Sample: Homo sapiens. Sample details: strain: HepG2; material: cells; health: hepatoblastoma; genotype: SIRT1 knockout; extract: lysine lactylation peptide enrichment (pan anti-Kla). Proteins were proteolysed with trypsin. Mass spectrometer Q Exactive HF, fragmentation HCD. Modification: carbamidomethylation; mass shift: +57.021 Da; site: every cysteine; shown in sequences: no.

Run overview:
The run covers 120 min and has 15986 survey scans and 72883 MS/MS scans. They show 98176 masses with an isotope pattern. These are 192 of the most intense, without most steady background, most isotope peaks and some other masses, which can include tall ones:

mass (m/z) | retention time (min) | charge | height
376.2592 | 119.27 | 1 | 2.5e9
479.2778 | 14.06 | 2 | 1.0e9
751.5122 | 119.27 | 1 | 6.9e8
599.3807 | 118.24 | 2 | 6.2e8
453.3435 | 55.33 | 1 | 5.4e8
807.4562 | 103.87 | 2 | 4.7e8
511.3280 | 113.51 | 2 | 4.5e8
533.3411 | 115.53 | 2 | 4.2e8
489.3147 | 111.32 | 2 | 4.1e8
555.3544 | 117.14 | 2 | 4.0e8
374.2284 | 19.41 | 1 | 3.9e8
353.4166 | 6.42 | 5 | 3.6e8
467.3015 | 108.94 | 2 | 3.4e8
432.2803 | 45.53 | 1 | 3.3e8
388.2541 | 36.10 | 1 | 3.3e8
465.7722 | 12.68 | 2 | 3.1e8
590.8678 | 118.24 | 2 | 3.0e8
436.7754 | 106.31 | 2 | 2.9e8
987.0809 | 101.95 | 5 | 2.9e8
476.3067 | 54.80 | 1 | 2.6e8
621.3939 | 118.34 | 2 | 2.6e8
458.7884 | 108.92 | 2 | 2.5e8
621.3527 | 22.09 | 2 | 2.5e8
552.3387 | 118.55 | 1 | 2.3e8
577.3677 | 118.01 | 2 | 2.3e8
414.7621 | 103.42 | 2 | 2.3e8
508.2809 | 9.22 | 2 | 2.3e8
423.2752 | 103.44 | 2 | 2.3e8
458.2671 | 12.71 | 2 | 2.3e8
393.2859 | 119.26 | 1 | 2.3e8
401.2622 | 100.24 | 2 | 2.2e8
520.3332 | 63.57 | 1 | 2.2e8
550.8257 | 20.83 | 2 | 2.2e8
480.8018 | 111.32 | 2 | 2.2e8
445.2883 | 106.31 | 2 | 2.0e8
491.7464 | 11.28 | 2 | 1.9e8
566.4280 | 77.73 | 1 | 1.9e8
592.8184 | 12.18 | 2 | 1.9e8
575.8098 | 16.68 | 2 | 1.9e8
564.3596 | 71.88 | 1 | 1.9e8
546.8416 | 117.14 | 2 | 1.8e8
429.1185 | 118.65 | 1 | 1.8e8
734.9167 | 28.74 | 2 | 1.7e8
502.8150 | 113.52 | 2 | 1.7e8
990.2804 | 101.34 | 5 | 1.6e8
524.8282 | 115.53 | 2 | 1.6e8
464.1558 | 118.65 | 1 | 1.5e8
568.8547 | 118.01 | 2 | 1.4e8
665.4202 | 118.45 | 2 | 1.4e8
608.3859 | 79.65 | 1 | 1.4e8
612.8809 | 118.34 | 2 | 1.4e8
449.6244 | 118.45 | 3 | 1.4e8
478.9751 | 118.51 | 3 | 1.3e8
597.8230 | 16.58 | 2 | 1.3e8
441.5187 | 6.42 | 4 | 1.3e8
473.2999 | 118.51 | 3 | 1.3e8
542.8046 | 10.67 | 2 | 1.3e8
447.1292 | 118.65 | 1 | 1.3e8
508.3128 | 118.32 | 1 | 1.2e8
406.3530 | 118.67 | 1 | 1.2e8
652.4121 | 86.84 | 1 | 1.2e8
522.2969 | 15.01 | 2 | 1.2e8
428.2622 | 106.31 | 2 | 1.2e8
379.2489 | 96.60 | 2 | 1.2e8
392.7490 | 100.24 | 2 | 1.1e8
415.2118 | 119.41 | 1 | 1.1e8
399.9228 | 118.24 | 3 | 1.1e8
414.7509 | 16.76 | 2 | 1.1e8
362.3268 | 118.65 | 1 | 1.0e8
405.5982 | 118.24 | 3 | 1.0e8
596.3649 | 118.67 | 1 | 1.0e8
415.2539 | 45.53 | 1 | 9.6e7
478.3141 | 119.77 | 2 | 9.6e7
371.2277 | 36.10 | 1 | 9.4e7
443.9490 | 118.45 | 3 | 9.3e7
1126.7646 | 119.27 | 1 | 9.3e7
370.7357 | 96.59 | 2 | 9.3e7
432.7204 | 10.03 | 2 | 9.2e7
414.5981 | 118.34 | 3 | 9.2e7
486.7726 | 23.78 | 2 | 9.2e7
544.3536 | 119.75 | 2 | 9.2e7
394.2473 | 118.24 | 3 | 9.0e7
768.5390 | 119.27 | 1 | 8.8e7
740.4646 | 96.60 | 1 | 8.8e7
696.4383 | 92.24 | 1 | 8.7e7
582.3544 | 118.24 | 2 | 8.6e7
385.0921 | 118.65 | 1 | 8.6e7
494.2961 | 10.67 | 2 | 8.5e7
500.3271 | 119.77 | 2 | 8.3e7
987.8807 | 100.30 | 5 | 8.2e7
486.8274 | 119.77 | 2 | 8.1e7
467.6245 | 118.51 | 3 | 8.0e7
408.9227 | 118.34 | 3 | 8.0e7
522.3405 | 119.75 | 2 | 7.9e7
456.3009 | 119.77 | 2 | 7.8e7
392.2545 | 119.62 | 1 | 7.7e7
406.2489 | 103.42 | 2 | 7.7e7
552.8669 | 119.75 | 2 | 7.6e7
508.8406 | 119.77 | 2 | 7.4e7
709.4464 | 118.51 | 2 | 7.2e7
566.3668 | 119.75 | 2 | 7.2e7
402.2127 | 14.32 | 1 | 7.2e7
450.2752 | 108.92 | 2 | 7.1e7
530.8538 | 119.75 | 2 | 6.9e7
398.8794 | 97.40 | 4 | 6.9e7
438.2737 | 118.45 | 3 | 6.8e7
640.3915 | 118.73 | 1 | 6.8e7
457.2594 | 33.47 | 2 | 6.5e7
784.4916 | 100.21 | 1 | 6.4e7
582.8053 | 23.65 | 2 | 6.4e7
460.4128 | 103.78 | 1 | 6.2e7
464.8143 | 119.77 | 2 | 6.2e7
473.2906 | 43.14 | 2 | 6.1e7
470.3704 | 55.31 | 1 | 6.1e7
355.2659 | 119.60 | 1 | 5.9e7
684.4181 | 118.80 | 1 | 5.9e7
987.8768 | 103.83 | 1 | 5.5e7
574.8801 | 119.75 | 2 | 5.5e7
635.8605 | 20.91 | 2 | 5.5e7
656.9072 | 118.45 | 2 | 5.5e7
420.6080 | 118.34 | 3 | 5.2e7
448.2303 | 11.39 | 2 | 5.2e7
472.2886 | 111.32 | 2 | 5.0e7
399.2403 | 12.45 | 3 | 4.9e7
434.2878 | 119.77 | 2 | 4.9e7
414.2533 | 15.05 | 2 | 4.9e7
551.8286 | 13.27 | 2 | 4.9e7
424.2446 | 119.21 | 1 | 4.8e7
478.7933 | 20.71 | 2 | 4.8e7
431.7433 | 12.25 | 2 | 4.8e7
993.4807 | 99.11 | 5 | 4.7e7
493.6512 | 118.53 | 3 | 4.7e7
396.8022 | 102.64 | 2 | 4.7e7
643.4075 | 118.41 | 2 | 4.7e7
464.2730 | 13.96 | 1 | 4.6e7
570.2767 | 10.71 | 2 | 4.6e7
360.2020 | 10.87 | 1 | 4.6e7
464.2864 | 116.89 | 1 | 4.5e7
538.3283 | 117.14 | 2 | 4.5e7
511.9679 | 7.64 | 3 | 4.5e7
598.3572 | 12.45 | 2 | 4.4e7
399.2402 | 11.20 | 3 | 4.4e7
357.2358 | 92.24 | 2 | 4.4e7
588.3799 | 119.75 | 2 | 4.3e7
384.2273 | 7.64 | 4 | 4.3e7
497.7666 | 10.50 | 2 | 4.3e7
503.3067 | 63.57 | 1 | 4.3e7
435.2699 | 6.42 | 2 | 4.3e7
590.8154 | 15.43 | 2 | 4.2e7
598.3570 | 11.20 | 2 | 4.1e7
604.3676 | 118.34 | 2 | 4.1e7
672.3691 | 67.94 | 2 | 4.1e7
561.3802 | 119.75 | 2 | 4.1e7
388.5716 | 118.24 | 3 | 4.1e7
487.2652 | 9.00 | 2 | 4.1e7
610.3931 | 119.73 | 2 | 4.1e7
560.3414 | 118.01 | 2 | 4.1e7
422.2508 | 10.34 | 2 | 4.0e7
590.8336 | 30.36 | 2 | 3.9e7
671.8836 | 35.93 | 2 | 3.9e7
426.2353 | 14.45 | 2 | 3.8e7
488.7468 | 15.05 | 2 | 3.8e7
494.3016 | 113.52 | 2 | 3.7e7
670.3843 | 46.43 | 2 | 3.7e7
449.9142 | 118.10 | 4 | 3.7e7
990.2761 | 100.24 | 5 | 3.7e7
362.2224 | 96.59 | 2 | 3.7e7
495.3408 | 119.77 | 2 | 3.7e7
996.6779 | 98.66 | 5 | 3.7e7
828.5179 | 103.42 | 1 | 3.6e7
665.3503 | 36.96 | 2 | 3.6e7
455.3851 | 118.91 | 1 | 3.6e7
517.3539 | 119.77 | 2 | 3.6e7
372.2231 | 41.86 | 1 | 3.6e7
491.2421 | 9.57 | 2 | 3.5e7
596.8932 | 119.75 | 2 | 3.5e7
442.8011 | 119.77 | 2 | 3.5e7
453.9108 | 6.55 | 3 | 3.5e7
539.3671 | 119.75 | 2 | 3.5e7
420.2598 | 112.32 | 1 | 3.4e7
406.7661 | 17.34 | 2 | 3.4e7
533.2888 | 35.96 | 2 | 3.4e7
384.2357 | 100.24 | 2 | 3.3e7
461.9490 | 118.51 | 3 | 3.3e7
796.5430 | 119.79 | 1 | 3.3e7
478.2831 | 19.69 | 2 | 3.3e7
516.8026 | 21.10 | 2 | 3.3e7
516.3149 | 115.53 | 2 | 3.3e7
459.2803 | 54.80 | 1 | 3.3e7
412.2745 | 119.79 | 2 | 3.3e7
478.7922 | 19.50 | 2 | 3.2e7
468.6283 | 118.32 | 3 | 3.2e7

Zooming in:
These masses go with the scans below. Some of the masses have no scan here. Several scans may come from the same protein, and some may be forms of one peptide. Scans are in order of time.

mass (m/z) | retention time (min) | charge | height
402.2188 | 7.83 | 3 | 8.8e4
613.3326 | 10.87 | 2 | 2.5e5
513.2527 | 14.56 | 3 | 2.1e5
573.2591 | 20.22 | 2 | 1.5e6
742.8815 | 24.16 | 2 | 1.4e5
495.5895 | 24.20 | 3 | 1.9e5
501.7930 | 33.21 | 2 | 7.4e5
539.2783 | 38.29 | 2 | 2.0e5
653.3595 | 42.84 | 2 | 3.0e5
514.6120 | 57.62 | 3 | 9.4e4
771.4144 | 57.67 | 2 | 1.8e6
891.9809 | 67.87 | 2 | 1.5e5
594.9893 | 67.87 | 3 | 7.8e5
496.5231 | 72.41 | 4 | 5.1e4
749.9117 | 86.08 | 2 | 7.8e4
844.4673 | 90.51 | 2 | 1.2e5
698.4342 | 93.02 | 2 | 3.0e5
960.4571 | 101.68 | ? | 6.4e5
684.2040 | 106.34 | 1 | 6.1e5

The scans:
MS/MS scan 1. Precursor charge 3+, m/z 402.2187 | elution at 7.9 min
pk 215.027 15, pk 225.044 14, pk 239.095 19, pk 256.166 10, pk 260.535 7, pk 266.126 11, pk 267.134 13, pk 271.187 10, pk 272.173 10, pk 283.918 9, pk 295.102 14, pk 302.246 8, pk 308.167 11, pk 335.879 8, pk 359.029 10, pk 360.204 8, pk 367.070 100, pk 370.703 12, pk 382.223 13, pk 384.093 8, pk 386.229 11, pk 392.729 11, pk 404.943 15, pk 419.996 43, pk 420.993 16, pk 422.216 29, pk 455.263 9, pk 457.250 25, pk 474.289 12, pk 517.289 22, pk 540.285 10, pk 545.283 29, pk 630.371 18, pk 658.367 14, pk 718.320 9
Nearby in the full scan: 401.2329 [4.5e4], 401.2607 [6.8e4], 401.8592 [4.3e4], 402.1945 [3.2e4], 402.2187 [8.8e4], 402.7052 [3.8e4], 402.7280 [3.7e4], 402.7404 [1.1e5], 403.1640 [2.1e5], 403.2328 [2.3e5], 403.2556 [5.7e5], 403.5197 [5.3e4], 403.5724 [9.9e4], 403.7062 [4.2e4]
Interpreted peaks: no assignments
Best hit: none found

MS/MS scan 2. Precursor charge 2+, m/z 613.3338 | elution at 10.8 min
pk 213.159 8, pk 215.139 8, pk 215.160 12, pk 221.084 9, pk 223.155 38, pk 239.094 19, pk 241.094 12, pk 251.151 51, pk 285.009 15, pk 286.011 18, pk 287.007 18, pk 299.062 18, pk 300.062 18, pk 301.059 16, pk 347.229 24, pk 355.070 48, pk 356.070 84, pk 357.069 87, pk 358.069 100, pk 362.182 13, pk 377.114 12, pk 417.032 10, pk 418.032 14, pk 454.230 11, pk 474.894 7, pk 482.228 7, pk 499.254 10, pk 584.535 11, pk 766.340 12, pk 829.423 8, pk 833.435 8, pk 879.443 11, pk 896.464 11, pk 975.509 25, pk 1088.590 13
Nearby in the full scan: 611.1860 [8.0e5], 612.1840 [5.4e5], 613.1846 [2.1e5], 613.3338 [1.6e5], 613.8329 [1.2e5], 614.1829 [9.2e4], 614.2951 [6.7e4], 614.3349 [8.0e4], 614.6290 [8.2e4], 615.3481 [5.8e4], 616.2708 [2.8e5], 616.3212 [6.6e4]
Interpreted peaks:
* 347.229 = y2 +K(lac)K
* 975.509 = y8
* 1088.590 = y9 +L
* 251.151 = b2 +HL
* 766.340 = b7
* 879.443 = b8 +L
* 362.182 = b3-H2O
* 223.155 = a2
Best hit: HLEQNGSLK(lac)K
Reliability: 40%
Also possible: another sequence or form - 60%
Source protein: E3 ubiquitin-protein ligase RNF169 (RNF169, Q8NCN4), if the peptide is right

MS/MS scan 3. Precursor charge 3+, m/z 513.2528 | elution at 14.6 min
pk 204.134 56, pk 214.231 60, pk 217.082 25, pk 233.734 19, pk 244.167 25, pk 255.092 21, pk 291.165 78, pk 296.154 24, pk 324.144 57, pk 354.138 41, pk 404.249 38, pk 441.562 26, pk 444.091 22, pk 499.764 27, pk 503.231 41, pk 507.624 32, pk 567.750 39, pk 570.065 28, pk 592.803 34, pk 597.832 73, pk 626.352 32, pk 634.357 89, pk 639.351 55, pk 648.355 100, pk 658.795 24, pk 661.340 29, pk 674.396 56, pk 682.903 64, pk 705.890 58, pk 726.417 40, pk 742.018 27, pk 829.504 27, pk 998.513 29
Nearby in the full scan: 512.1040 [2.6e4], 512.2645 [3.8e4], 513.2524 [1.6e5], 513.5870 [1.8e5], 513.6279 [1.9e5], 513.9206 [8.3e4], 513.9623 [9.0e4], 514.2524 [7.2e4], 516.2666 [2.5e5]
Interpreted peaks:
* 204.134 = y2 +GK
* 291.165 = y3 +S
* 404.249 = y4 +L
* 998.513 = y8
* 499.764 = y8^2
* 592.803 = y9^2 +W
* 661.340 = y10^2 +H
* 217.082 = b2 +SE
* 354.138 = b3 +H
* 503.231 = b7^2
* 567.750 = b8^2 +E
* 658.795 = b10-H2O^2
Best hit: SEHWHQK(lac)ELSGK
Reliability: 90%
Source protein: Nuclear factor interleukin-3-regulated protein (NFIL3, Q16649)

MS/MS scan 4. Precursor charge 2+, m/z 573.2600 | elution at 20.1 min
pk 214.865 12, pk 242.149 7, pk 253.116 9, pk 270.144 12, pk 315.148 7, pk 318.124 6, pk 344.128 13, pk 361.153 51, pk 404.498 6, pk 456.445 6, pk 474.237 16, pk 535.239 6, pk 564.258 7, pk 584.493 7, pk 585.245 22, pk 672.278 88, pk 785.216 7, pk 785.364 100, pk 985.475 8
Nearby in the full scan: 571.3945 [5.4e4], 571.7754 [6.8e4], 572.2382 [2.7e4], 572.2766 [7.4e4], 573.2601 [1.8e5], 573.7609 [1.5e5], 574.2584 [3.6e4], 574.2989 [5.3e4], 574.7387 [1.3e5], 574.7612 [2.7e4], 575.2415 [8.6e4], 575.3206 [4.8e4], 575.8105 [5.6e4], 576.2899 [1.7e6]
Interpreted peaks:
* 585.245 = y4
* 672.278 = y5 +S
* 785.364 = y6 +I
* 985.475 = y7 +K(lac)
* 361.153 = b2 +CK(lac)
* 474.237 = b3 +I
* 318.124 = y2-NH3
* 344.128 = b2-NH3
Best hit: CK(lac)ISSYCR
Reliability: 90%
Source protein: DCN1-like protein 5 (DCUN1D5, Q9BTE7)

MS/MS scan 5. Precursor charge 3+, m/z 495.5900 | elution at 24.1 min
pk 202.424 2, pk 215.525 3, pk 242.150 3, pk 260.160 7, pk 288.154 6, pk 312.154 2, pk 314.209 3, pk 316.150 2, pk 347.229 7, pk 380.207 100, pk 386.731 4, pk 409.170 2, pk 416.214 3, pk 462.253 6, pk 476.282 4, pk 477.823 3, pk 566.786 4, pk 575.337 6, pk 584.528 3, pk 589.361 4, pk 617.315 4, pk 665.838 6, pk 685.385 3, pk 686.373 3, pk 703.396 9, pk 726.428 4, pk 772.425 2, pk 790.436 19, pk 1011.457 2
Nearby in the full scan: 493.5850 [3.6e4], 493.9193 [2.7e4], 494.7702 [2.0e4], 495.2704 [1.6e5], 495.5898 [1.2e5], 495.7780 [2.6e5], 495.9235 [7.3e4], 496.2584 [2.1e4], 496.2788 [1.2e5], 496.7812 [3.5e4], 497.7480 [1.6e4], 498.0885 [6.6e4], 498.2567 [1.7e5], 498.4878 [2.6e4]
Interpreted peaks:
* 476.282 = y3 +TK(lac)R
* 589.361 = y4 +I
* 726.428 = y5 +H
* 566.786 = y8^2 +YNE
* 617.315 = y9^2 +T
* 665.838 = y10^2 +P
Best hit: GPPTYNEHITK(lac)R
Reliability: 40%
Also possible: another sequence or form - 60%
Source protein: Citron Rho-interacting kinase (CIT, O14578), if the peptide is right

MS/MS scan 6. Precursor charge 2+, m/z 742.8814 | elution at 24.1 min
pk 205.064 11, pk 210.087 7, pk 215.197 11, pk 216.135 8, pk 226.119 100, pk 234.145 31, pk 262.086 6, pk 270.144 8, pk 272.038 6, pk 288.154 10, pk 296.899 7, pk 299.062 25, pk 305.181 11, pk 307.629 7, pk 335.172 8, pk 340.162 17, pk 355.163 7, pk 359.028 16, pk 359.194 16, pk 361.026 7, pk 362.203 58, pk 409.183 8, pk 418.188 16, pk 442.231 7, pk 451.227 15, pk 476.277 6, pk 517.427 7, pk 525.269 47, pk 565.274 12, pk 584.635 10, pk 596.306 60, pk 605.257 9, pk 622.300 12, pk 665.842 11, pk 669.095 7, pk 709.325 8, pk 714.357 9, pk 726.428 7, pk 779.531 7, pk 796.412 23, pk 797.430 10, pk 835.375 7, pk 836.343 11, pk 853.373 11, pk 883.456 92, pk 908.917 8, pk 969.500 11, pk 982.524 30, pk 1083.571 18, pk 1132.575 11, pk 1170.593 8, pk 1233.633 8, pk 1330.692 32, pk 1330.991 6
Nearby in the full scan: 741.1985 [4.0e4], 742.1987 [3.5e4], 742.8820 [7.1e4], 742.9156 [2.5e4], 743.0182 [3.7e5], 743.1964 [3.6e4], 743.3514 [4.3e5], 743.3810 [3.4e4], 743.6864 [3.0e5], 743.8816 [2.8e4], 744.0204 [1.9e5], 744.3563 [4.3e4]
Interpreted peaks:
* 476.277 = y3 +TK(lac)R
* 726.428 = y5 +HI
* 969.500 = y7 +NE
* 1132.575 = y8 +Y
* 1233.633 = y9 +T
* 1330.692 = y10 +P
* 665.842 = y10^2
* 714.357 = y11^2 +P
* 335.172 = b4-H2O
Best hit: GPPTYNEHITK(lac)R
Reliability: 30%
Also possible: another sequence or form - 70%
Source protein: Citron Rho-interacting kinase (CIT, O14578), if the peptide is right

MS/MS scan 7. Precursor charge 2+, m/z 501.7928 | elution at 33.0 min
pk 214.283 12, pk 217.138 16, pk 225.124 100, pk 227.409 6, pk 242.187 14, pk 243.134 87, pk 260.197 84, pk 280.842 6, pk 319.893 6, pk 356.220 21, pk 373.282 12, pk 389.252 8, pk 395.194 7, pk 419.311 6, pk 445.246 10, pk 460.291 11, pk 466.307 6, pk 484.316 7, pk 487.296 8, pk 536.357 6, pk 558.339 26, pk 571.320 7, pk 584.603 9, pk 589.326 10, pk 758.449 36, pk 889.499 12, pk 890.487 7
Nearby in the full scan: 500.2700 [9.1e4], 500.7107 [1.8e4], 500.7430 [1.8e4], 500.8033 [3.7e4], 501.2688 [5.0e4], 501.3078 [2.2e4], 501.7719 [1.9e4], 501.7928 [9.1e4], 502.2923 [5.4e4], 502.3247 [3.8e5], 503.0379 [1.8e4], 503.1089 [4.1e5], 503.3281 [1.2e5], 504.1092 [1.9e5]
Interpreted peaks:
* 487.296 = y4
* 558.339 = y5 +A
* 758.449 = y6 +K(lac)
* 889.499 = y7 +M
* 445.246 = b3 +IMK(lac)
* 217.138 = a2
Best hit: IMK(lac)AQALR
Reliability: 75%
Also possible: another sequence or form - 25%
Source protein: Heat shock protein HSP 90-beta (HSP90AB1, P08238) (or a close relative), if the peptide is right

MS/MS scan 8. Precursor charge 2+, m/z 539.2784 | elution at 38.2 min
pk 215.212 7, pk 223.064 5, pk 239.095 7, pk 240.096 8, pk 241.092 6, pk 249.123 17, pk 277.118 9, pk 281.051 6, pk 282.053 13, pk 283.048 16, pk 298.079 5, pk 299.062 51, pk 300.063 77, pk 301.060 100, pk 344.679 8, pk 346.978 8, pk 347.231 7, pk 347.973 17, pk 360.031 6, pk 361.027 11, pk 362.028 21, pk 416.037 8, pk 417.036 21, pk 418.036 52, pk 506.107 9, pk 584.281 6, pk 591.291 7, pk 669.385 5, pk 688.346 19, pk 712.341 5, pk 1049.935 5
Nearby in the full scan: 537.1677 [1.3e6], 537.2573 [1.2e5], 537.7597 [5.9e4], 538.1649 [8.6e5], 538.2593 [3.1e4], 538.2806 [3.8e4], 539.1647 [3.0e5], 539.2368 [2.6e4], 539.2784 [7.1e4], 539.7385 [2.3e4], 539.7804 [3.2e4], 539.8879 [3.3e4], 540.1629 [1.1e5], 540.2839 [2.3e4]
Interpreted peaks:
* 347.231 = y2 +K(lac)K
* 591.291 = y4 +DE
* 688.346 = y5 +P
* 344.679 = y5^2
* 277.118 = b2 +EF
* 584.281 = b5-H2O
* 249.123 = a2
Best hit: EFIPDEK(lac)K
Reliability: 40%
Also possible: another sequence or form - 60%
Source protein: Nuclear factor interleukin-3-regulated protein (NFIL3, Q16649), if the peptide is right

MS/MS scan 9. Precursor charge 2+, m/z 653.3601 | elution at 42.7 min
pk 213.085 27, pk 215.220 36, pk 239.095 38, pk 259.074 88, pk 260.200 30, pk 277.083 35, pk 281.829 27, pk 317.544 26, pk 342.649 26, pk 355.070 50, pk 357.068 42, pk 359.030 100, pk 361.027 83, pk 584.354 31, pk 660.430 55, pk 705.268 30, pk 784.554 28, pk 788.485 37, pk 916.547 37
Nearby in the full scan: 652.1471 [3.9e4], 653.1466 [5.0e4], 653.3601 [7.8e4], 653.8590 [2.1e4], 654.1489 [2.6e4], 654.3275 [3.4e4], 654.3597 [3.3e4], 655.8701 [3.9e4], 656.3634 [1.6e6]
Interpreted peaks:
* 260.200 = y2 +LK
* 660.430 = y5 +SK(lac)I
* 788.485 = y6 +Q
* 916.547 = y7 +Q
* 277.083 = b2 +EM(ox)
* 213.085 = b2-CH4SO
* 259.074 = b2-H2O
Best hit: EM(ox)LQQSK(lac)ILK
Reliability: 80%
Also possible: another sequence or form - 20%
Source protein: Heat shock protein HSP 90-beta (HSP90AB1, P08238) (or a close relative), if the peptide is right

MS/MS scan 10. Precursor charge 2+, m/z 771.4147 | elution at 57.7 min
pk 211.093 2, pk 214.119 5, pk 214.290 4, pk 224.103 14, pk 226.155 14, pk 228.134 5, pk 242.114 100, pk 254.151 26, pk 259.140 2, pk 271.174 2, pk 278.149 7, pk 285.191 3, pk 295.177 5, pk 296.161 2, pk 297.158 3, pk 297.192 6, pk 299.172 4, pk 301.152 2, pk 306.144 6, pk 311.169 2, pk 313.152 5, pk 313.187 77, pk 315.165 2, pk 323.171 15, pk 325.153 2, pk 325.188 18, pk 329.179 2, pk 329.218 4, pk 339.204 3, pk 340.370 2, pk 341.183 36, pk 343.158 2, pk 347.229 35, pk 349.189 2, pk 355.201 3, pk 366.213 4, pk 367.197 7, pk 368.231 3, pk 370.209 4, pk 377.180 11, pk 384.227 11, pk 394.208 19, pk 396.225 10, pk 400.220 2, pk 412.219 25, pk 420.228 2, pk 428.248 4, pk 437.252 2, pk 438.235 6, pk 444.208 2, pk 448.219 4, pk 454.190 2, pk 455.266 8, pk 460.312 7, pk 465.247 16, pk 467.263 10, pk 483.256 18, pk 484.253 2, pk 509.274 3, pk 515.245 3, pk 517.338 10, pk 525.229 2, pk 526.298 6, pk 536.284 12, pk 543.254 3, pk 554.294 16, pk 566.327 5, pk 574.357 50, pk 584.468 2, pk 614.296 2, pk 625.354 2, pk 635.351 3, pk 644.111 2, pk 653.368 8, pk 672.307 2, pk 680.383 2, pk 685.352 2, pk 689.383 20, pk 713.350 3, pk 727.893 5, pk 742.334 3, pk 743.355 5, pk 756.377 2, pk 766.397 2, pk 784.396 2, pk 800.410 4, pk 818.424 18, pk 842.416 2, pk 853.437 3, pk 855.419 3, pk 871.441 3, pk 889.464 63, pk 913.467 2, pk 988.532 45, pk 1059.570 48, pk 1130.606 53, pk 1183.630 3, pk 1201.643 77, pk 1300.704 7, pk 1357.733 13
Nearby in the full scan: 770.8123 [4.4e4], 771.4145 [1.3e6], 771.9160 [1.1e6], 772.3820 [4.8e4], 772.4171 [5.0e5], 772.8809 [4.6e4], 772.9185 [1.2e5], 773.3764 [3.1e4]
Interpreted peaks:
* 347.229 = y2 +K(lac)K
* 460.312 = y3 +L
* 517.338 = y4 +G
* 574.357 = y5 +G
* 689.383 = y6 +D
* 818.424 = y7 +E
* 889.464 = y8 +A
* 988.532 = y9 +V
* 1059.570 = y10 +A
* 1130.606 = y11 +A
* 1201.643 = y12 +A
* 1300.704 = y13 +V
* 1357.733 = y14 +G
* 727.893 = y15^2 +P
* 242.114 = b3 +SPG
* 341.183 = b4 +V
* 412.219 = b5 +A
* 483.256 = b6 +A
* 554.294 = b7 +A
* 653.368 = b8 +V
* 853.437 = b10 +AE
* 329.218 = y2-H2O
* 800.410 = y7-H2O
* 1183.630 = y12-H2O
* 224.103 = b3-H2O
* 323.171 = b4-H2O
* 394.208 = b5-H2O
* 465.247 = b6-H2O
* 536.284 = b7-H2O
* 635.351 = b8-H2O
* 214.119 = a3
* 313.187 = a4
* 384.227 = a5
* 526.298 = a7
* 228.134 = int GVA
* 254.151 = int PGV
* 299.172 = int GVAA
* 325.188 = int PGVA
* 396.225 = int PGVAA
* 428.248 = int GGLK(lac)
* 467.263 = int PGVAAA
Best hit: SPGVAAAVAEDGGLK(lac)K
Reliability: 90%
Source protein: DCN1-like protein 5 (DCUN1D5, Q9BTE7)

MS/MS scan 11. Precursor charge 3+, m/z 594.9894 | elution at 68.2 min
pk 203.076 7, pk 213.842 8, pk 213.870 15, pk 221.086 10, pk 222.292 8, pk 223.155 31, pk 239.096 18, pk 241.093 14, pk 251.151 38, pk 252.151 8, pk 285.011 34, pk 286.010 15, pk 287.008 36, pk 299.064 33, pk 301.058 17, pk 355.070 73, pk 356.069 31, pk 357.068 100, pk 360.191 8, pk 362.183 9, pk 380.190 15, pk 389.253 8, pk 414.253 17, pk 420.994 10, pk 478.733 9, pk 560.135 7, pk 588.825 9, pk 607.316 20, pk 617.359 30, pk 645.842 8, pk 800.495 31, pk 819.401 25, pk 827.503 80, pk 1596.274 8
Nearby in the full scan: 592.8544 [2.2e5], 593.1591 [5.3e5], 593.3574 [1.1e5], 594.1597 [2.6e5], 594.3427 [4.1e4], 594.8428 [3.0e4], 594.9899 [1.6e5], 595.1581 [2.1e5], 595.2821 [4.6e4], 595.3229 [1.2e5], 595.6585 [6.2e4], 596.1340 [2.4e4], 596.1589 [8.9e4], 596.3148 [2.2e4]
Interpreted peaks:
* 389.253 = y3 +TLR
* 617.359 = y5 +VE
* 827.503 = y7 +PI
* 414.253 = y7^2
* 588.825 = y10^2 +PDH
* 645.842 = y11^2 +N
* 251.151 = b2 +HL
* 380.190 = b3 +E
* 607.316 = b5 +IN
* 819.401 = b7 +PD
* 478.733 = b8^2 +H
* 362.183 = b3-H2O
* 223.155 = a2
Best hit: HLEINPDHPIVETLR
Reliability: 99%
Source protein: Heat shock protein HSP 90-beta (HSP90AB1, P08238)

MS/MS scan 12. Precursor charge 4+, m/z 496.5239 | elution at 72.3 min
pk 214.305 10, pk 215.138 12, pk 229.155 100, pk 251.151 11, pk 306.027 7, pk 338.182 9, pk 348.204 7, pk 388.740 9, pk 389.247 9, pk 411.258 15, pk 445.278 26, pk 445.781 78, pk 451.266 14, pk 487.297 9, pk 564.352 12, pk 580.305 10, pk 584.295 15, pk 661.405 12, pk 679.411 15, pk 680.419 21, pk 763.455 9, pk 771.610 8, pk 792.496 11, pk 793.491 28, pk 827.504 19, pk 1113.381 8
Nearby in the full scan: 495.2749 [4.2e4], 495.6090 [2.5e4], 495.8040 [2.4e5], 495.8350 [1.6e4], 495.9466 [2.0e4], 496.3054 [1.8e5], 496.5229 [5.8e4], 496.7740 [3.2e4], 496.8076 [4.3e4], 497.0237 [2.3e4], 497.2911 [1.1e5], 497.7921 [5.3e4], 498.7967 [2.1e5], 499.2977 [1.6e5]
Interpreted peaks:
* 389.247 = y3 +TLR
* 827.504 = y7
* 338.182 = b2 +K(lac)H
* 451.266 = b3 +L
* 580.305 = b4 +E
Best hit: K(lac)HLEINPDHPIVETLR
Reliability: 40%
Also possible: another sequence or form - 60%
Source protein: Heat shock protein HSP 90-beta (HSP90AB1, P08238), if the peptide is right

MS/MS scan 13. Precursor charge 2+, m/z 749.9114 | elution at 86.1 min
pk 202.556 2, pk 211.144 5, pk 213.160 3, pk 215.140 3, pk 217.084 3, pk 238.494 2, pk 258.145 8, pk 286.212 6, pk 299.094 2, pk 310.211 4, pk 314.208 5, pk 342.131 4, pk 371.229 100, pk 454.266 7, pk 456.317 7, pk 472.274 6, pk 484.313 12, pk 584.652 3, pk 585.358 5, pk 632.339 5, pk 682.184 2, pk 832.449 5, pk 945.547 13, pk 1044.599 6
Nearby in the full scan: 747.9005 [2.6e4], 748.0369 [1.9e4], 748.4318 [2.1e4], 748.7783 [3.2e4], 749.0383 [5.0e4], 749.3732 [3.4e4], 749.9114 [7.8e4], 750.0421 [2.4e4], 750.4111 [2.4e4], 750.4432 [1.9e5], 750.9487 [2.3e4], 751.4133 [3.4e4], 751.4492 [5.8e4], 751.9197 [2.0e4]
Interpreted peaks:
* 632.339 = y5
* 832.449 = y6 +K(lac)
* 945.547 = y7 +L
* 1044.599 = y8 +V
* 342.131 = b3 +DEP
* 217.084 = a2
Best hit: DEPLVLK(lac)TNLER
Reliability: 40%
Also possible: another sequence or form - 60%
Source protein: E3 ubiquitin-protein ligase RNF169 (RNF169, Q8NCN4), if the peptide is right

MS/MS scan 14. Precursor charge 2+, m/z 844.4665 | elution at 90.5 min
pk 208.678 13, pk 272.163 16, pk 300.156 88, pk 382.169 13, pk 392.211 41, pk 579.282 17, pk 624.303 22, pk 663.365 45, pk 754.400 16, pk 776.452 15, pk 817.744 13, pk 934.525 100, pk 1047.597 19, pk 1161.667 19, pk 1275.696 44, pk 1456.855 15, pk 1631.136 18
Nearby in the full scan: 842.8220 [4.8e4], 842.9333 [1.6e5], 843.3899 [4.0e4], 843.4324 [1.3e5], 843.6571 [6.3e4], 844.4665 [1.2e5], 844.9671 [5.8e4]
Interpreted peaks:
* 392.211 = y4
* 663.365 = y6 +AK(lac)
* 776.452 = y7 +I
* 934.525 = y9 +GT
* 1047.597 = y10 +L
* 1161.667 = y11 +N
* 1275.696 = y12 +N
* 300.156 = b3 +ADL
* 754.400 = b7
* 624.303 = b6-NH3
* 272.163 = a3
Best hit: ADLINNLGTIAK(lac)SGTK
Reliability: 75%
Also possible: another sequence or form - 25%
Source protein: Heat shock protein HSP 90-beta (HSP90AB1, P08238) (or a close relative), if the peptide is right

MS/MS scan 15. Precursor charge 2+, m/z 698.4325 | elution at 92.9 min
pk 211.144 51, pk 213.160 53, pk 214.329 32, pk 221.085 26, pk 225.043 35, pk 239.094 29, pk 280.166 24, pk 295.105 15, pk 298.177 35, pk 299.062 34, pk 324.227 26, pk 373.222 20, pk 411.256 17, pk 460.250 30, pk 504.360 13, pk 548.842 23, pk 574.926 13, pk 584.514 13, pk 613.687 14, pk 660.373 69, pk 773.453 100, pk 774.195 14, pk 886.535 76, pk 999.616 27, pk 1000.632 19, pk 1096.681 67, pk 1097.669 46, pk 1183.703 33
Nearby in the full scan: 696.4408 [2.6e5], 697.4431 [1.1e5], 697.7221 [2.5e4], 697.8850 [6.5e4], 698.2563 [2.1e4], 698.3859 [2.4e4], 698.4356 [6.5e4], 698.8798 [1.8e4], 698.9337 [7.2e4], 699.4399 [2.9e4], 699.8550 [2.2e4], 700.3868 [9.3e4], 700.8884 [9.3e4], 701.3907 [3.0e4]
Interpreted peaks:
* 373.222 = y3 +TPR
* 460.250 = y4 +S
* 660.373 = y5 +K(lac)
* 773.453 = y6 +I
* 886.535 = y7 +I
* 999.616 = y8 +L
* 1096.681 = y9 +P
* 548.842 = y9^2
* 1183.703 = y10 +S
* 213.160 = b2 +VL
* 211.144 = int PL
* 280.166 = int LSP-H2O
* 298.177 = int LSP
* 324.227 = int PLI
Best hit: VLSPLIIK(lac)STPR
Reliability: 90%
Source protein: E3 ubiquitin-protein ligase RNF169 (RNF169, Q8NCN4)

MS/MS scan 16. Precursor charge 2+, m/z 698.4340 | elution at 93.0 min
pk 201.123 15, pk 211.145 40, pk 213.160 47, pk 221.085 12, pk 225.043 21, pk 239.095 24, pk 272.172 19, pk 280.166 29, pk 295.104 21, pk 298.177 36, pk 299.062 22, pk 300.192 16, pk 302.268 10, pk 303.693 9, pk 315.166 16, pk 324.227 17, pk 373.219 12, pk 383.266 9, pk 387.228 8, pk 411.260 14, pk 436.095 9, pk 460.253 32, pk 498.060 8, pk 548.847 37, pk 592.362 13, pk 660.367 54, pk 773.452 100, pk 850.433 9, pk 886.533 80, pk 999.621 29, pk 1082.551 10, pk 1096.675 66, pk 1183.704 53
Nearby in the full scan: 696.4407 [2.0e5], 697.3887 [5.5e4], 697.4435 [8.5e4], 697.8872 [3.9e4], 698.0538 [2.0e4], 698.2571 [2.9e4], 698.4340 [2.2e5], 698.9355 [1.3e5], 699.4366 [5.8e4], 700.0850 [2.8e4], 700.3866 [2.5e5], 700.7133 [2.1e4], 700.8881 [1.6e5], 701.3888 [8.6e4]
Same precursor as scan 15 and at about the same time. Shared peaks include scan 15's y3, y4, y5, y6, y7, y8, y9 and y10.
Interpreted peaks:
* 272.172 = y2 +PR
* 373.219 = y3 +T
* 460.253 = y4 +S
* 660.367 = y5 +K(lac)
* 773.452 = y6 +I
* 387.228 = y6^2
* 886.533 = y7 +I
* 999.621 = y8 +L
* 1096.675 = y9 +P
* 1183.704 = y10 +S
* 592.362 = y10^2
* 213.160 = b2 +VL
* 300.192 = b3 +S
* 201.123 = int LS
* 211.145 = int PL
* 280.166 = int LSP-H2O
* 298.177 = int LSP
* 324.227 = int PLI
* 411.260 = int LSPL
Best hit: VLSPLIIK(lac)STPR
Reliability: 90%
Source protein: E3 ubiquitin-protein ligase RNF169 (RNF169, Q8NCN4)

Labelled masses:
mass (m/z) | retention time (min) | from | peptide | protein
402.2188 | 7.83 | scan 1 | no label | -
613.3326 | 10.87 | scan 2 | HLEQNGSLK(lac)K (only a guess) | RNF169, if the peptide is right
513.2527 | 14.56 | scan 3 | SEHWHQK(lac)ELSGK | NFIL3
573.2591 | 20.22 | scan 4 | CK(lac)ISSYCR | DCUN1D5
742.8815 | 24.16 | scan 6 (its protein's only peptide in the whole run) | GPPTYNEHITK(lac)R (only a guess) | CIT, if the peptide is right (rests on one peptide)
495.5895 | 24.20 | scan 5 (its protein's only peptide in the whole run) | GPPTYNEHITK(lac)R (only a guess) | CIT, if the peptide is right (rests on one peptide)
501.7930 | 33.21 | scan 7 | IMK(lac)AQALR (uncertain) | HSP90AB1 (or a close relative), if the peptide is right
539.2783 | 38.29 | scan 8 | EFIPDEK(lac)K (only a guess) | NFIL3, if the peptide is right
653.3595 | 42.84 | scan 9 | EM(ox)LQQSK(lac)ILK (uncertain) | HSP90AB1 (or a close relative), if the peptide is right
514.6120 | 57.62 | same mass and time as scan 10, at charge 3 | SPGVAAAVAEDGGLK(lac)K | DCUN1D5
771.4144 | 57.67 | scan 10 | SPGVAAAVAEDGGLK(lac)K | DCUN1D5
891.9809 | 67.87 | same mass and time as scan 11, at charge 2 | HLEINPDHPIVETLR | HSP90AB1
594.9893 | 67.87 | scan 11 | HLEINPDHPIVETLR | HSP90AB1
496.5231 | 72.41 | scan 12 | K(lac)HLEINPDHPIVETLR (only a guess) | HSP90AB1, if the peptide is right
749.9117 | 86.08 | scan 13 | DEPLVLK(lac)TNLER (only a guess) | RNF169, if the peptide is right
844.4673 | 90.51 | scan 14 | ADLINNLGTIAK(lac)SGTK (uncertain) | HSP90AB1 (or a close relative), if the peptide is right
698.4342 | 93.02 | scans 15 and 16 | VLSPLIIK(lac)STPR | RNF169
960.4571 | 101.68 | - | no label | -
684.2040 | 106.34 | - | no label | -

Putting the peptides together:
- Scans 4 and 10: 2 peptides of DCN1-like protein 5 (DCUN1D5, Q9BTE7). These scans cover residues 9-32 of its 237 residues.